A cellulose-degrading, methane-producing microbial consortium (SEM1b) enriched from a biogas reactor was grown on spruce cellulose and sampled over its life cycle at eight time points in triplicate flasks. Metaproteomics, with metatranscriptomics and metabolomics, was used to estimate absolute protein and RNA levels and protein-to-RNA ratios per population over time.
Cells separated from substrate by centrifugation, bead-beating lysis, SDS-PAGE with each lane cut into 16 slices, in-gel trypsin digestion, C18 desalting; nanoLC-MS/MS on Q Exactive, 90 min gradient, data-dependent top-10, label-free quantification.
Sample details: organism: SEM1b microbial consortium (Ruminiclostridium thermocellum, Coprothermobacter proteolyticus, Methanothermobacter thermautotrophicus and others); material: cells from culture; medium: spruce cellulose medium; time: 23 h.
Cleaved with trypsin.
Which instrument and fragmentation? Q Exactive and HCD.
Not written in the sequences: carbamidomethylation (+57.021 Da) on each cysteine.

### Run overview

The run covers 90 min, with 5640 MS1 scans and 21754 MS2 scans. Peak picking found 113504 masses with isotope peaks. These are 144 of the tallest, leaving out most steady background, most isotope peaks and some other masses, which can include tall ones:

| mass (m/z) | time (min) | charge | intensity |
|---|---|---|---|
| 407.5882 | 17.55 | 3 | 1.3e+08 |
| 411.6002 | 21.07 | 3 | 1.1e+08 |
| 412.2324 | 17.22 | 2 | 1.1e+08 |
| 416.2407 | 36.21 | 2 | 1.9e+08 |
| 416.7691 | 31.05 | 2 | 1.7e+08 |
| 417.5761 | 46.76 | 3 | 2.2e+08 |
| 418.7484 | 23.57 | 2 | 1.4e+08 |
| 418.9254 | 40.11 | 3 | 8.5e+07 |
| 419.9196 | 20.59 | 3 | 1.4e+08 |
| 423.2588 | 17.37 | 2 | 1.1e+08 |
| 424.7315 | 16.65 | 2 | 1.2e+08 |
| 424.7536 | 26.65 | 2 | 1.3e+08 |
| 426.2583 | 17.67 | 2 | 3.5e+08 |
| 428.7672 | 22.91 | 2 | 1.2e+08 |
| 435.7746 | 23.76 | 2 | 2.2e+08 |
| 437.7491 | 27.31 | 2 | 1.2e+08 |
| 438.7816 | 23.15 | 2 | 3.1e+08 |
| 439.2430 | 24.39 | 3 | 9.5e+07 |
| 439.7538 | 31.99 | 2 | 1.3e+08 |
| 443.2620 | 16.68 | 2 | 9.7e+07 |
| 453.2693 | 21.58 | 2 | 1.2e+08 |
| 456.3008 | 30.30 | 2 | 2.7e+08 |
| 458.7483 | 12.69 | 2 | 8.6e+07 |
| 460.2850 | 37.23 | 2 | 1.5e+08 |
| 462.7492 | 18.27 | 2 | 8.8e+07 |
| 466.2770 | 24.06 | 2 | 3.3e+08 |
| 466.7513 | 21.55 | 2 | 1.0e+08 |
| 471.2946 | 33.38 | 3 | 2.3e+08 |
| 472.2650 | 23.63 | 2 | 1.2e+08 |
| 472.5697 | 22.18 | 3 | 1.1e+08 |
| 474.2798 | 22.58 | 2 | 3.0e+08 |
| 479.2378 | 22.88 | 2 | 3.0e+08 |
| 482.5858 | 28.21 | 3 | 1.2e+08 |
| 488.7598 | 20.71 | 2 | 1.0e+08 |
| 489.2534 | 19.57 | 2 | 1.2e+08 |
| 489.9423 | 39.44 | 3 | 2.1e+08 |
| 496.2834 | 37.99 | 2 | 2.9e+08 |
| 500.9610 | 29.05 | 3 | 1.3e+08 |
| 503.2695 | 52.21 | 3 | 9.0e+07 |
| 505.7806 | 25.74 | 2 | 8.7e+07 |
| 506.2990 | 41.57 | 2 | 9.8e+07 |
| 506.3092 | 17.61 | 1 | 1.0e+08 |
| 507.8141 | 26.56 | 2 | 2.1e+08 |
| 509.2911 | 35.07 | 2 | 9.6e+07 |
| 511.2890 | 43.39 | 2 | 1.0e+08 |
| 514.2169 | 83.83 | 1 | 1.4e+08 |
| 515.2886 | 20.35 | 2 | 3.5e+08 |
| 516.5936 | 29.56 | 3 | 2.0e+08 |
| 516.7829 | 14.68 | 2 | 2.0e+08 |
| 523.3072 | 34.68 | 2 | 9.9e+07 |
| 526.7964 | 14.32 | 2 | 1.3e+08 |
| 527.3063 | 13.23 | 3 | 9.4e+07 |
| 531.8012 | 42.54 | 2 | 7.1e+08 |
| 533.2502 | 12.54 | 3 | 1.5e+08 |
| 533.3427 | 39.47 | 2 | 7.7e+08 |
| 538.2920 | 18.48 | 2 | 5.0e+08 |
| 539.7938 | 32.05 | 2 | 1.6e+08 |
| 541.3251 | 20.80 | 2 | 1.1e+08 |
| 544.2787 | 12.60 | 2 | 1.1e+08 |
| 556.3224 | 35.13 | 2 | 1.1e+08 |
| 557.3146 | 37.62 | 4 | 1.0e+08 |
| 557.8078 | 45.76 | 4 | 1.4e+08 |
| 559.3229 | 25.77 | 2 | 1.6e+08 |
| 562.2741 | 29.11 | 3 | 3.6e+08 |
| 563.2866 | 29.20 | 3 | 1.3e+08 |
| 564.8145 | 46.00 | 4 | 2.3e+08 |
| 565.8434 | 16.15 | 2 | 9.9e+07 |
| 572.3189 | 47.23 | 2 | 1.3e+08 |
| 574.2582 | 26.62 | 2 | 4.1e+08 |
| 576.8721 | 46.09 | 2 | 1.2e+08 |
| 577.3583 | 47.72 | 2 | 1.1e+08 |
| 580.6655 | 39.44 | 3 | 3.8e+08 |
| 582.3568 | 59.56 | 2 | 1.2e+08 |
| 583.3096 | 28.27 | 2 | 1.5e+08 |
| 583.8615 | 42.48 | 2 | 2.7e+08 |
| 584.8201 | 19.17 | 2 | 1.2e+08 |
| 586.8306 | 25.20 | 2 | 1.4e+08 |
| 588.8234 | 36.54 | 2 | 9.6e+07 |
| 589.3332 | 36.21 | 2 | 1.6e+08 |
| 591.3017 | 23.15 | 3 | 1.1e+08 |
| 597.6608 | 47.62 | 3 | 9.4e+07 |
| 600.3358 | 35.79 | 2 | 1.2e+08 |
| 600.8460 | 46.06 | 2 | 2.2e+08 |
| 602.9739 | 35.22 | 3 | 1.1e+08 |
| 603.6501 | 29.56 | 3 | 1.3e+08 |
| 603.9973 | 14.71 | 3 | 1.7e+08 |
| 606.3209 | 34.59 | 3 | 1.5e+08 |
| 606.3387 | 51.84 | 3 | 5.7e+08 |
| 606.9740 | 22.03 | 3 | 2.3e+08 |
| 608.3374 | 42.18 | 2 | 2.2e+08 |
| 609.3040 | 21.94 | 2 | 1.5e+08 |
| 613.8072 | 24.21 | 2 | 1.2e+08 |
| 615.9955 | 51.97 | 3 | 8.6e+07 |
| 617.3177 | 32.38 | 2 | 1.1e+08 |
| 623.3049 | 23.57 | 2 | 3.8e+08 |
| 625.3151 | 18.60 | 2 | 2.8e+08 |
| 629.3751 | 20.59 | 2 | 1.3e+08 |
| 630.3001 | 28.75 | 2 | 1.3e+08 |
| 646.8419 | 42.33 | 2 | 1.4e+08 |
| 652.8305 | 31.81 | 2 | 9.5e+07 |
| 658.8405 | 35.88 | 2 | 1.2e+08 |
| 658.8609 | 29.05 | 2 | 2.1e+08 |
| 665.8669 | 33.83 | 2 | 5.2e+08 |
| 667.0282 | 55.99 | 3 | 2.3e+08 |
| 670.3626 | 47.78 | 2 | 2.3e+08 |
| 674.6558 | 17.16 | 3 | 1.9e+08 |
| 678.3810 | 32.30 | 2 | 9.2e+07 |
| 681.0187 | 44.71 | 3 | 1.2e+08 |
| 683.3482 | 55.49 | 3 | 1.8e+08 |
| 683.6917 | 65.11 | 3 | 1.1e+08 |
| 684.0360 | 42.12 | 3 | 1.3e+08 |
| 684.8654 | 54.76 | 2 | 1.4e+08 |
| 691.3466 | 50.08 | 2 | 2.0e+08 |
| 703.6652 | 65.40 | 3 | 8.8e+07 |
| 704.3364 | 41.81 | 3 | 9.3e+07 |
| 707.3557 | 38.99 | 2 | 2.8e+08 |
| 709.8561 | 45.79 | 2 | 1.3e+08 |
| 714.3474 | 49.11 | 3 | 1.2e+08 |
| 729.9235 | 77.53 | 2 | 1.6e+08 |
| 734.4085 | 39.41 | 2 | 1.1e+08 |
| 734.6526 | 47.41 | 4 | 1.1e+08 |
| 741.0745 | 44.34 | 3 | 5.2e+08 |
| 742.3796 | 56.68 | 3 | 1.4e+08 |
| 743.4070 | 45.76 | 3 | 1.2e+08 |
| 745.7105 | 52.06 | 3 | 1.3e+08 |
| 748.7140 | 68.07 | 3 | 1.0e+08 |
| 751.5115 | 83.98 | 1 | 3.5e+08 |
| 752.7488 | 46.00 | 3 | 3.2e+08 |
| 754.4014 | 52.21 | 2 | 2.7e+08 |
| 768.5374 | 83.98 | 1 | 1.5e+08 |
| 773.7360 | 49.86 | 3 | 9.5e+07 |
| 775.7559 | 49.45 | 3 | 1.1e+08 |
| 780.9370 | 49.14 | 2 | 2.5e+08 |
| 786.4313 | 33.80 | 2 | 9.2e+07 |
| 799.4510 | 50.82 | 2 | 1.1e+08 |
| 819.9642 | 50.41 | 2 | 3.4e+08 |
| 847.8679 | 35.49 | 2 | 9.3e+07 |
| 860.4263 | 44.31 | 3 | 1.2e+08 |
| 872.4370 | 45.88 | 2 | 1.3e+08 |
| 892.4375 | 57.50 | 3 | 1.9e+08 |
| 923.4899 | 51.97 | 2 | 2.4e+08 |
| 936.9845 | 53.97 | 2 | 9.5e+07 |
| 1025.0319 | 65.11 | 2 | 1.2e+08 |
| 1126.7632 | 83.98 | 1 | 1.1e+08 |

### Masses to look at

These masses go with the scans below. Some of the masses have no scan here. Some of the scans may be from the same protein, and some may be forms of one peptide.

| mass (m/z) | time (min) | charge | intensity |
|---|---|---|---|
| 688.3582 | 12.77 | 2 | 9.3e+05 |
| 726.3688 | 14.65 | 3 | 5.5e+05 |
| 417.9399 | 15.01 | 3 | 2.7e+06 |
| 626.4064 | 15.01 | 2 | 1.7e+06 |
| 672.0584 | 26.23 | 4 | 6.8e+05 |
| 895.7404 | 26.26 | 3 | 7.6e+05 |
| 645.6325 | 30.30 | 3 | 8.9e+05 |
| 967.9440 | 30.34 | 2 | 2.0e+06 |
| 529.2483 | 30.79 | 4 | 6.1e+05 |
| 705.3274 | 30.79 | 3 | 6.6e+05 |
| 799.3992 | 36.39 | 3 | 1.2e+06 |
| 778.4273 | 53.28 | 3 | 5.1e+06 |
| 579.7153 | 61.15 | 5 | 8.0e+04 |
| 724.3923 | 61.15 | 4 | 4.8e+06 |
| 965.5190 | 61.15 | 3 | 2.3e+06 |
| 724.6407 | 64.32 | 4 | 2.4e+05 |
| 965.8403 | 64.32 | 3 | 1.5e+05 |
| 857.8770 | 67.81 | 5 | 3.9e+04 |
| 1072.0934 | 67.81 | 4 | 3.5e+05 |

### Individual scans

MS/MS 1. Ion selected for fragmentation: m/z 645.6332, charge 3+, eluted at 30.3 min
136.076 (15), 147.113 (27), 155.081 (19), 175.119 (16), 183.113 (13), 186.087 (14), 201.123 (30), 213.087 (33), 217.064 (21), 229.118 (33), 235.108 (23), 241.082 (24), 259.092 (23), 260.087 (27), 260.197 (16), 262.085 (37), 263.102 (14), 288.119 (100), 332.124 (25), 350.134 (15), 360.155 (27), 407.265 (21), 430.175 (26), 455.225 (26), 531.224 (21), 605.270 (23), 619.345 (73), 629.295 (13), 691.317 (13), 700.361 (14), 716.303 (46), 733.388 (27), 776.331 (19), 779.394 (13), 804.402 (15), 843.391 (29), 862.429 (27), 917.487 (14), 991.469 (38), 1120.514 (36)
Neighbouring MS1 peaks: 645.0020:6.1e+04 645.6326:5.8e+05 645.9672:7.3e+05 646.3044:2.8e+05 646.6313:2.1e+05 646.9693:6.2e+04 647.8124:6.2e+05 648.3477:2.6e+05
Ions assigned: 147.11 (y_1); 260.20 (y_2); 262.09 (b_2); 360.16 (int. PDF); 407.27 (y_3); 430.18 (b_4); 455.23 (int. PATGQ); 531.22 (b_5); 619.35 (y_5); 716.30 (b_7); 733.39 (y_6); 862.43 (y_7); 991.47 (y_8); 1120.51 (y_9)
Peptide: M[Oxidation]NPATGQVEEENPDFLK
Assignment confidence: very high

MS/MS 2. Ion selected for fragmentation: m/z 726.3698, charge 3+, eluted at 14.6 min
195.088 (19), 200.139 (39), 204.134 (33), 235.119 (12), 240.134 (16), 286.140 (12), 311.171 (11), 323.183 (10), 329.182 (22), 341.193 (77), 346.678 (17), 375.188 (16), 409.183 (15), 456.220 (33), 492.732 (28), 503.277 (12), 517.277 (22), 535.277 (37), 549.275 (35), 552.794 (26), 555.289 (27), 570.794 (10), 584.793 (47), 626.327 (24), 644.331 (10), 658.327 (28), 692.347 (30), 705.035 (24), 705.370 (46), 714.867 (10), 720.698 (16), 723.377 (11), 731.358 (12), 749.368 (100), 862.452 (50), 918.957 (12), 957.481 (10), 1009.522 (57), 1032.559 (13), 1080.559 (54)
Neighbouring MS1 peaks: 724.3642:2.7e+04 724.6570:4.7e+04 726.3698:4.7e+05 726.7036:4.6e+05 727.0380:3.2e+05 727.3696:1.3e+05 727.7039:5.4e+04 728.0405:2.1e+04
Ions assigned: 195.09 (int. GH); 200.14 (b_2); 204.13 (y_2); 311.17 (b_3-H2O); 323.18 (y_3-H2O); 329.18 (b_3); 341.19 (y_3); 346.68 (y_6++); 375.19 (y_7++); 409.18 (int. GHVD); 456.22 (y_4); 492.73 (b_8++); 549.28 (b_9++); 555.29 (y_5); 584.79 (b_10++); 658.33 (b_11++); 692.35 (y_6); 705.04 (precursor-CH4SO+++); 705.37 (b_6-H2O); 714.87 (b_12++); 720.70 (precursor-NH3+++); 723.38 (b_6); 731.36 (y_7-H2O); 749.37 (y_7); 862.45 (y_8); 918.96 (b_16++); 1009.52 (y_9); 1080.56 (y_10)
Peptide: AKEKEHM[Oxidation]NLAFIGHVDHGK
Assignment confidence: very high

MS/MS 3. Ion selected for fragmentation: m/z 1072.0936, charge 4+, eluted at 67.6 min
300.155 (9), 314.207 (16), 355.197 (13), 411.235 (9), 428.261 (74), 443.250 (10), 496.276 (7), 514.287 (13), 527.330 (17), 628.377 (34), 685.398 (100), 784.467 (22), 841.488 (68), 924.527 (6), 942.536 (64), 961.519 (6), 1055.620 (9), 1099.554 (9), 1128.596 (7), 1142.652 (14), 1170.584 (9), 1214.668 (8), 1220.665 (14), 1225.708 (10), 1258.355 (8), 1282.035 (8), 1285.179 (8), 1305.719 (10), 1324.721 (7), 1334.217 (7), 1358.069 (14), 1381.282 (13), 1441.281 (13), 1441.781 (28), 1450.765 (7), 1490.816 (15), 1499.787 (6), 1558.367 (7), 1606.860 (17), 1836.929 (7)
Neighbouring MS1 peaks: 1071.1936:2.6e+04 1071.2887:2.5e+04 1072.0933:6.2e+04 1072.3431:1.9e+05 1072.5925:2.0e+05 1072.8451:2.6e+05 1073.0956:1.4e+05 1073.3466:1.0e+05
Ions assigned: 300.16 (int. VEA); 314.21 (b_3); 355.20 (int. PEK); 411.24 (y_4-NH3); 428.26 (y_4); 443.25 (b_4); 496.28 (b_5-H2O); 514.29 (b_5); 527.33 (y_5); 628.38 (y_6); 685.40 (y_7); 784.47 (y_8); 841.49 (y_9); 924.53 (y_10-H2O); 942.54 (y_10); 1055.62 (y_11); 1099.55 (b_10); 1142.65 (y_12); 1170.58 (b_11); 1214.67 (b_22++); 1225.71 (y_23++); 1305.72 (y_13); 1324.72 (y_37+++); 1381.28 (y_26++); 1441.28 (b_26++); 1441.78 (b_26++ isotope); 1490.82 (b_27++); 1558.37 (y_29++); 1606.86 (b_29-H2O++)
Peptide: TLVEALDDLEAPEKPVDLPLRIPIQDVYSITGVGTVPVGR
Assignment confidence: high

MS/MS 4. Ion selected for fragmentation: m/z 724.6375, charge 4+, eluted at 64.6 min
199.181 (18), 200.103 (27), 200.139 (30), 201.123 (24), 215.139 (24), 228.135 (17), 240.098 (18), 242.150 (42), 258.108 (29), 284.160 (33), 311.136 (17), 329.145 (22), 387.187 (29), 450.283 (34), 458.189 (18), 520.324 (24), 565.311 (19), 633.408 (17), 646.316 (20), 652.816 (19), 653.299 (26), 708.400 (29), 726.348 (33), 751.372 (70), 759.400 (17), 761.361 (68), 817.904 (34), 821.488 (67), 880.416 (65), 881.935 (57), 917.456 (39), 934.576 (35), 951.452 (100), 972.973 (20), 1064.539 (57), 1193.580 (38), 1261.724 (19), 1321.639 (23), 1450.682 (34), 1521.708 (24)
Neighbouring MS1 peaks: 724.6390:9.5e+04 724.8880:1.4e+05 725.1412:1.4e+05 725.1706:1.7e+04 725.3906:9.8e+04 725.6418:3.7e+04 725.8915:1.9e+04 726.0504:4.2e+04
Ions assigned: 200.10 (int. QA); 215.14 (int. TL); 240.10 (int. EQ-H2O); 242.15 (int. LQ); 258.11 (int. EQ); 284.16 (b_3-H2O); 311.14 (int. AEQ-H2O); 329.15 (int. AEQ); 450.28 (y_3); 458.19 (int. AEQQ[Deamidated]); 565.31 (y_4); 652.82 (y_11-NH3++); 708.40 (b_7); 751.37 (y_6); 761.36 (y_13++); 817.90 (y_14++); 821.49 (b_8); 880.42 (y_7); 881.94 (y_16++); 917.46 (y_17++); 934.58 (b_9); 951.45 (y_8); 972.97 (y_18-NH3++); 1064.54 (y_9); 1193.58 (y_10); 1261.72 (b_13); 1321.64 (y_11); 1450.68 (y_12); 1521.71 (y_13)
Peptide: STLVGHLLLQAGAIAEQQ[Deamidated]LAEGEDKFR
Assignment confidence: high
Alternatives: STLVGHLLLQAGAIAEQ[Deamidated]QLAEGEDKFR (very low)

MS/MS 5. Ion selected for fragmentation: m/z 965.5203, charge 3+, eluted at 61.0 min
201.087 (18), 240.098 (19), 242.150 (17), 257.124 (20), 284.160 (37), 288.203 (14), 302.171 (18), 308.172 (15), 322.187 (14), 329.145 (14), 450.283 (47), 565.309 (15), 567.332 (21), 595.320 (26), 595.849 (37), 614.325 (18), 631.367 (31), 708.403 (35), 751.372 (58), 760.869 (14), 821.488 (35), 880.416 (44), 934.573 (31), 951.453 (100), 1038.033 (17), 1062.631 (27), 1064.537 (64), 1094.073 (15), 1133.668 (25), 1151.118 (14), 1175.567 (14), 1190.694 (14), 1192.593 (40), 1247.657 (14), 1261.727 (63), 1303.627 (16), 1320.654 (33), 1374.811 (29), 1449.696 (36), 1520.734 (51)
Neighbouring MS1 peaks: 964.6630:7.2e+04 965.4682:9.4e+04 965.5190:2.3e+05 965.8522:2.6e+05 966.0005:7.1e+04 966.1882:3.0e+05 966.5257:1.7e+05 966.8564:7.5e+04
Compared with scan 4, the neutral mass is about 0.98 Da lighter. The peaks in common include that scan's b_9, b_13, y_3, y_4, y_6, y_7, y_8 and y_9. Shifted by that mass, divided by the ion's charge: scan 4's y_10 to 1192.59, y_11 to 1320.65, y_12 to 1449.70, y_13 to 1520.73, y_13++ to 760.87.
Ions assigned: 201.09 (int. AE); 242.15 (int. LQ); 257.12 (int. QQ); 284.16 (b_3-H2O); 302.17 (b_3); 308.17 (int. GHL); 322.19 (y_2); 329.15 (int. AEQ); 450.28 (y_3); 565.31 (y_4); 567.33 (b_11++); 595.32 (b_6); 595.85 (b_12++); 631.37 (b_13++); 708.40 (b_7); 751.37 (y_6); 760.87 (y_13++); 821.49 (b_8); 880.42 (y_7); 934.57 (b_9); 951.45 (y_8); 1062.63 (b_10); 1064.54 (y_9); 1094.07 (y_20++); 1133.67 (b_11); 1175.57 (y_10-NH3); 1190.69 (b_12); 1192.59 (y_10); 1247.66 (y_23++); 1261.73 (b_13); 1303.63 (y_11-NH3); 1320.65 (y_11); 1374.81 (b_14); 1449.70 (y_12); 1520.73 (y_13)
Peptide: STLVGHLLLQAGAIAEQQLAEGEDKFR
Assignment confidence: very high

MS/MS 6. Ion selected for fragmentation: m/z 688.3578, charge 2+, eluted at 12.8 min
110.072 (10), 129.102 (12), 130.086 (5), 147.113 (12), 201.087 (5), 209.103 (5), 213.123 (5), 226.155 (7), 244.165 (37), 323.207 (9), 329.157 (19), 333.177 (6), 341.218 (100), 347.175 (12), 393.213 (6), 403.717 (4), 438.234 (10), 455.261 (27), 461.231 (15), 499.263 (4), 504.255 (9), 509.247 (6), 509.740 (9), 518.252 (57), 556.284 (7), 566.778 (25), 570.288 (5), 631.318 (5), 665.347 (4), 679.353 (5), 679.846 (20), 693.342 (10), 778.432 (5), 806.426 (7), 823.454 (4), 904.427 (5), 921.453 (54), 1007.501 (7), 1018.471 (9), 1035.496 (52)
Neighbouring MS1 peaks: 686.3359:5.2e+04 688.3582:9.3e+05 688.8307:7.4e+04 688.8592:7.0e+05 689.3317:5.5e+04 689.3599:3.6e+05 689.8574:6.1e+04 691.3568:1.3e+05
Ions assigned: 110.07 (H immonium); 129.10 (y_1-H2O); 130.09 (y_1-NH3); 147.11 (y_1); 226.16 (y_2-H2O); 244.17 (y_2); 323.21 (y_3-H2O); 329.16 (b_3); 341.22 (y_3); 347.18 (b_7++); 403.72 (b_8++); 438.23 (y_4-NH3); 455.26 (y_4); 461.23 (b_9++); 499.26 (b_5); 509.25 (b_10-H2O++); 509.74 (b_10-NH3++); 518.25 (b_10++); 556.28 (b_6); 566.78 (b_11++); 570.29 (y_5); 665.35 (a_7); 679.35 (precursor-H2O++); 679.85 (precursor-NH3++); 693.34 (b_7); 778.43 (a_8); 806.43 (b_8); 904.43 (b_9-NH3); 921.45 (b_9); 1007.50 (a_10); 1018.47 (b_10-NH3); 1035.50 (b_10)
Peptide: RGDVAGHLDNPPK
Assignment confidence: very high

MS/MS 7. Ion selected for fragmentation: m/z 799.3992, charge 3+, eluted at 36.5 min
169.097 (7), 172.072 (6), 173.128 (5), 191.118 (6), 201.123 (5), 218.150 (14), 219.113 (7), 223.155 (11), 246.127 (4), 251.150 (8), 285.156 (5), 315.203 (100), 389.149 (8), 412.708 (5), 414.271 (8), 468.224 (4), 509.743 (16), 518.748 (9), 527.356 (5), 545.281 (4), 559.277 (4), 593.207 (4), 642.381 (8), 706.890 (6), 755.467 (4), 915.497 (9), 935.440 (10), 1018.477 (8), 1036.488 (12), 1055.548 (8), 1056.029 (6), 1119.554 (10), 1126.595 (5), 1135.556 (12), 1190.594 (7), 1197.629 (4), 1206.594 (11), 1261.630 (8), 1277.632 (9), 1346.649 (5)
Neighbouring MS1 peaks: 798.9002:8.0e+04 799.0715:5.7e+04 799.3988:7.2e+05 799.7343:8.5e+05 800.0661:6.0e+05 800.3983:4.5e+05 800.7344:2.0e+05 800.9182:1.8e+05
Ions assigned: 169.10 (int. PA); 191.12 (a_2); 201.12 (y_2-NH3); 218.15 (y_2); 219.11 (b_2); 315.20 (y_3); 389.15 (int. CID); 414.27 (y_4); 468.22 (b_8++); 509.74 (b_9-H2O++); 518.75 (b_9++); 527.36 (y_5); 559.28 (b_10-H2O++); 642.38 (y_6); 755.47 (y_7); 915.50 (y_8); 935.44 (b_8); 1018.48 (b_9-H2O); 1036.49 (b_9); 1055.55 (y_10-CH4SO); 1119.55 (y_10); 1126.60 (y_11-CH4SO); 1135.56 (b_10); 1190.59 (y_11); 1197.63 (y_12-CH4SO); 1206.59 (b_11); 1261.63 (y_12); 1277.63 (b_12)
Peptide: FAIRDM[Oxidation]GQTVAAGM[Oxidation]CIDLVPAK
Assignment confidence: very high

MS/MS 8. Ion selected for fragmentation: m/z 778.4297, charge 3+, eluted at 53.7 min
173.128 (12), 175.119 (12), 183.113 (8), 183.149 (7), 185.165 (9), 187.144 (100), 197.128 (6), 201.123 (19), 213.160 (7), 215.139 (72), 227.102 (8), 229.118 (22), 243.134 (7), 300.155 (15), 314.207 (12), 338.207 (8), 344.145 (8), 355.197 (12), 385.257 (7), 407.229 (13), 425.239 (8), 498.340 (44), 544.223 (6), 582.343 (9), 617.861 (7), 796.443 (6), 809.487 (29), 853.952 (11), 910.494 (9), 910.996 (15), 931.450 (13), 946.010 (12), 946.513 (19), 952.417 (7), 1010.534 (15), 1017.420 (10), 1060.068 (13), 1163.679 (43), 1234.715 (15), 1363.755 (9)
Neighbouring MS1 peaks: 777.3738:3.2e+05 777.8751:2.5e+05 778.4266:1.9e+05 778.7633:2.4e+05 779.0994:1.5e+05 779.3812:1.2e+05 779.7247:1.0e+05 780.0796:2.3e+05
Ions assigned: 175.12 (y_1); 185.17 (int. LV-CO); 187.14 (a_2); 197.13 (b_2-H2O); 201.12 (int. VE-CO); 213.16 (int. LV); 215.14 (b_2); 227.10 (int. PE); 229.12 (int. VE); 243.13 (int. LE); 300.16 (int. VEA); 314.21 (b_3); 344.15 (int. LDD); 355.20 (int. PEK); 385.26 (y_3); 425.24 (b_4-H2O); 498.34 (y_4); 582.34 (y_10++); 617.86 (y_11++); 796.44 (y_14++); 809.49 (y_7); 853.95 (y_15++); 910.49 (y_16++); 911.00 (y_16++ isotope); 946.01 (y_17++); 946.51 (y_17++ isotope); 1010.53 (y_18++); 1060.07 (y_19++); 1163.68 (y_10); 1234.72 (y_11); 1363.76 (y_12)
Peptide: TLVEALDDLEAPEKPVDLPLR
Assignment confidence: very high

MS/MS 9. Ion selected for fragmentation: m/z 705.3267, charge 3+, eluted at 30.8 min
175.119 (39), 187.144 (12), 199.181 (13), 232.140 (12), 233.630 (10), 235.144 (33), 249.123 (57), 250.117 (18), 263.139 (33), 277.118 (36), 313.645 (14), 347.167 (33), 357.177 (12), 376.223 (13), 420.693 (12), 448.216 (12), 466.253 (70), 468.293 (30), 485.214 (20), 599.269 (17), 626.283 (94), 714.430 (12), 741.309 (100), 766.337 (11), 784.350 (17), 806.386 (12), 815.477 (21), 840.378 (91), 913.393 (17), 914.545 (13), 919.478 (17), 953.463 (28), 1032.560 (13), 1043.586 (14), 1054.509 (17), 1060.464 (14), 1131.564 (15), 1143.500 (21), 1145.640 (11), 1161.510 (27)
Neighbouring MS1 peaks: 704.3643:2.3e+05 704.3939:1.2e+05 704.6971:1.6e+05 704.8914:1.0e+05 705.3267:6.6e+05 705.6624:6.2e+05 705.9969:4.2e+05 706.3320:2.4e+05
Ions assigned: 175.12 (y_1); 233.63 (y_4++); 249.12 (a_2); 277.12 (b_2); 313.65 (y_5++); 420.69 (y_7++); 466.25 (y_4); 626.28 (y_5); 741.31 (y_6); 766.34 (b_6-H2O); 784.35 (b_6); 840.38 (y_7); 913.39 (b_7); 953.46 (y_8); 1054.51 (y_9); 1060.46 (b_8); 1143.50 (b_9-H2O); 1161.51 (b_9)
Peptide: FETDKYEFTIVDCPGHR
Assignment confidence: very high

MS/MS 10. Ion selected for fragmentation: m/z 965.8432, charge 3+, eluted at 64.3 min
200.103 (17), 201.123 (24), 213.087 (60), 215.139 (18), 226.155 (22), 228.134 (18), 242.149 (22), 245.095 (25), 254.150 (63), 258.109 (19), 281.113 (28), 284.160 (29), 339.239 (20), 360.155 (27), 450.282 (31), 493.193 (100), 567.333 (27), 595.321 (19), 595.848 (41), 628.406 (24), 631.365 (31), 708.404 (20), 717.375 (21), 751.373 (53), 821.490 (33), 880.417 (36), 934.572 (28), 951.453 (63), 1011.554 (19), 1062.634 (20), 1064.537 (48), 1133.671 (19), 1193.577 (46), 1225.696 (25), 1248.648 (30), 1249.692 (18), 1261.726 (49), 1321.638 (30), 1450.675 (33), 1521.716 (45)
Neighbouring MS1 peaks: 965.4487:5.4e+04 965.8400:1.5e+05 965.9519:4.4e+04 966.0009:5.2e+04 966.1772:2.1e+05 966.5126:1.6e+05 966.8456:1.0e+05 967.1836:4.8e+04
The same neutral mass as scan 4, at another charge and at about the same time. Shared peaks include scan 4's y_6, y_7, y_8, y_9, y_10, y_11, y_12 and y_13.
Ions assigned: 200.10 (int. QA); 215.14 (int. TL); 242.15 (int. LQ); 258.11 (int. EQ); 284.16 (b_3-H2O); 450.28 (y_3); 567.33 (b_11++); 595.32 (b_6); 595.85 (b_12++); 631.37 (b_13++); 708.40 (b_7); 751.37 (y_6); 821.49 (b_8); 880.42 (y_7); 934.57 (b_9); 951.45 (y_8); 1062.63 (b_10); 1064.54 (y_9); 1133.67 (b_11); 1193.58 (y_10); 1261.73 (b_13); 1321.64 (y_11); 1450.68 (y_12); 1521.72 (y_13)
Peptide: STLVGHLLLQAGAIAEQQ[Deamidated]LAEGEDKFR
Assignment confidence: high
Alternatives: STLVGHLLLQAGAIAEQ[Deamidated]QLAEGEDKFR (very low)

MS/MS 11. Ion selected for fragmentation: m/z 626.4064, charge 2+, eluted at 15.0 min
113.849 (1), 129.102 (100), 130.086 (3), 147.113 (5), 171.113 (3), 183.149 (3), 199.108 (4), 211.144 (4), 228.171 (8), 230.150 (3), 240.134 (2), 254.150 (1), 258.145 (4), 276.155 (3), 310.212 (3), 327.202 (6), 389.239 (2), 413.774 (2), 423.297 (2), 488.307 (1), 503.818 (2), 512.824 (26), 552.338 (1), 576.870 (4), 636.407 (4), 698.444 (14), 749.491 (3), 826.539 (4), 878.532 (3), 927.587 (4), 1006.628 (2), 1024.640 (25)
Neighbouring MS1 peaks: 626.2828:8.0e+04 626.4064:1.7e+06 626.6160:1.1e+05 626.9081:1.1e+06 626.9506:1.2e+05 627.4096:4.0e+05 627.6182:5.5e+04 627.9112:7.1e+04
Ions assigned: 129.10 (y_1-H2O); 130.09 (y_1-NH3); 147.11 (y_1); 171.11 (int. PT-CO); 199.11 (int. PT); 211.14 (b_2-NH3); 228.17 (b_2); 230.15 (int. TK); 258.15 (y_2-H2O); 276.16 (y_2); 310.21 (int. PLV); 327.20 (int. KPT); 389.24 (y_3); 413.77 (y_7++); 423.30 (int. PLVI); 488.31 (y_4); 503.82 (y_9-H2O++); 512.82 (y_9++); 552.34 (int. PLVIE); 576.87 (y_10++); 636.41 (int. PTKPLV); 698.44 (y_6); 826.54 (y_7); 927.59 (y_8); 1006.63 (y_9-H2O); 1024.64 (y_9)
Peptide: VKPTKPLVIEK
Assignment confidence: very high

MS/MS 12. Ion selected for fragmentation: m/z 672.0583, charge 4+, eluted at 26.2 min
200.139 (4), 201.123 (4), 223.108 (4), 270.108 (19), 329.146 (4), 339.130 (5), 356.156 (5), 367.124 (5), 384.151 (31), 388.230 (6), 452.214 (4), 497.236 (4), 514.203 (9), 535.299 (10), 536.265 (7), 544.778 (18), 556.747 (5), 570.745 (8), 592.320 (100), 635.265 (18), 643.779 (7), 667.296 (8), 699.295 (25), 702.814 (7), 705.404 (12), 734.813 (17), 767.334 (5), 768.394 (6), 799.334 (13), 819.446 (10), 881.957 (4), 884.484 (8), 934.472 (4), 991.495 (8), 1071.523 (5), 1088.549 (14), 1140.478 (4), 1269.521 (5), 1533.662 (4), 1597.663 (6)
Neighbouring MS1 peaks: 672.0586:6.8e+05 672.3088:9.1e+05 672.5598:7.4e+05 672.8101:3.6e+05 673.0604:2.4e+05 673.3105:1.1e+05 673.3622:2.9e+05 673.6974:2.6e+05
Ions assigned: 201.12 (b_2); 270.11 (int. PGD); 329.15 (int. EQA); 384.15 (int. PGDN); 388.23 (y_3); 497.24 (int. PGDNI); 514.20 (b_8++); 535.30 (y_4); 536.27 (y_10-NH3++); 544.78 (y_10++); 570.75 (b_9++); 592.32 (y_5); 635.27 (b_10++); 699.30 (b_11++); 705.40 (y_6); 734.81 (b_12++); 799.33 (b_13++); 819.45 (y_7); 934.47 (y_8); 991.50 (y_9); 1071.52 (y_10-NH3); 1088.55 (y_10); 1140.48 (b_9); 1269.52 (b_10); 1533.66 (b_13-CH4SO); 1597.66 (b_13)
Peptide: SIEM[Oxidation]HHEM[Oxidation]IEQAEPGDNIGFNVR
Assignment confidence: very high

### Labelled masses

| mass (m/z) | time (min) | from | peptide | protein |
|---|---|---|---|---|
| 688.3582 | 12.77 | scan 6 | RGDVAGHLDNPPK | tuf |
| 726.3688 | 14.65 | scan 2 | AKEKEHM[Oxidation]NLAFIGHVDHGK | tuf |
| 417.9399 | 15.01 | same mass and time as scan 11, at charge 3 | VKPTKPLVIEK | tuf |
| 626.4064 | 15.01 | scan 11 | VKPTKPLVIEK | tuf |
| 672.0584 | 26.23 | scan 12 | SIEM[Oxidation]HHEM[Oxidation]IEQAEPGDNIGFNVR | tuf |
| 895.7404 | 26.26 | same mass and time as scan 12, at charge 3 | SIEM[Oxidation]HHEM[Oxidation]IEQAEPGDNIGFNVR | tuf |
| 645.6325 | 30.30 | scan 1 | M[Oxidation]NPATGQVEEENPDFLK | tuf |
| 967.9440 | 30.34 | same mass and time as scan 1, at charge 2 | M[Oxidation]NPATGQVEEENPDFLK | tuf |
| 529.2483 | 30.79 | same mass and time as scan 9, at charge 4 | FETDKYEFTIVDCPGHR | tuf |
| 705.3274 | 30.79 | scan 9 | FETDKYEFTIVDCPGHR | tuf |
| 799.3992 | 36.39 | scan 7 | FAIRDM[Oxidation]GQTVAAGM[Oxidation]CIDLVPAK | tuf |
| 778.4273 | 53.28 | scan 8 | TLVEALDDLEAPEKPVDLPLR | tuf |
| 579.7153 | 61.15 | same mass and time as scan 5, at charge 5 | STLVGHLLLQAGAIAEQQLAEGEDKFR | tuf |
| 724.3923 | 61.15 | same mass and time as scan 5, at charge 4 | STLVGHLLLQAGAIAEQQLAEGEDKFR | tuf |
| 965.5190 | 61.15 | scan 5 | STLVGHLLLQAGAIAEQQLAEGEDKFR | tuf |
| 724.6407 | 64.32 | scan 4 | STLVGHLLLQAGAIAEQQ[Deamidated]LAEGEDKFR (site uncertain) | tuf |
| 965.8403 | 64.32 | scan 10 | STLVGHLLLQAGAIAEQQ[Deamidated]LAEGEDKFR (site uncertain) | tuf |
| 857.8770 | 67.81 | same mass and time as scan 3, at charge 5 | TLVEALDDLEAPEKPVDLPLRIPIQDVYSITGVGTVPVGR | tuf |
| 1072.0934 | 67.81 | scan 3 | TLVEALDDLEAPEKPVDLPLRIPIQDVYSITGVGTVPVGR | tuf |

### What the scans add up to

- Scans 1, 2, 3, 4, 5, 6, 7, 8, 9, 10, 11 and 12: 10 peptides of Elongation factor 1-alpha (tuf, O27132, Methanothermobacter thermautotrophicus). These scans cover residues 2-47, 70-86, 196-235, 260-282, 291-303, 347-363, 372-382 and 392-413 of its 413 residues.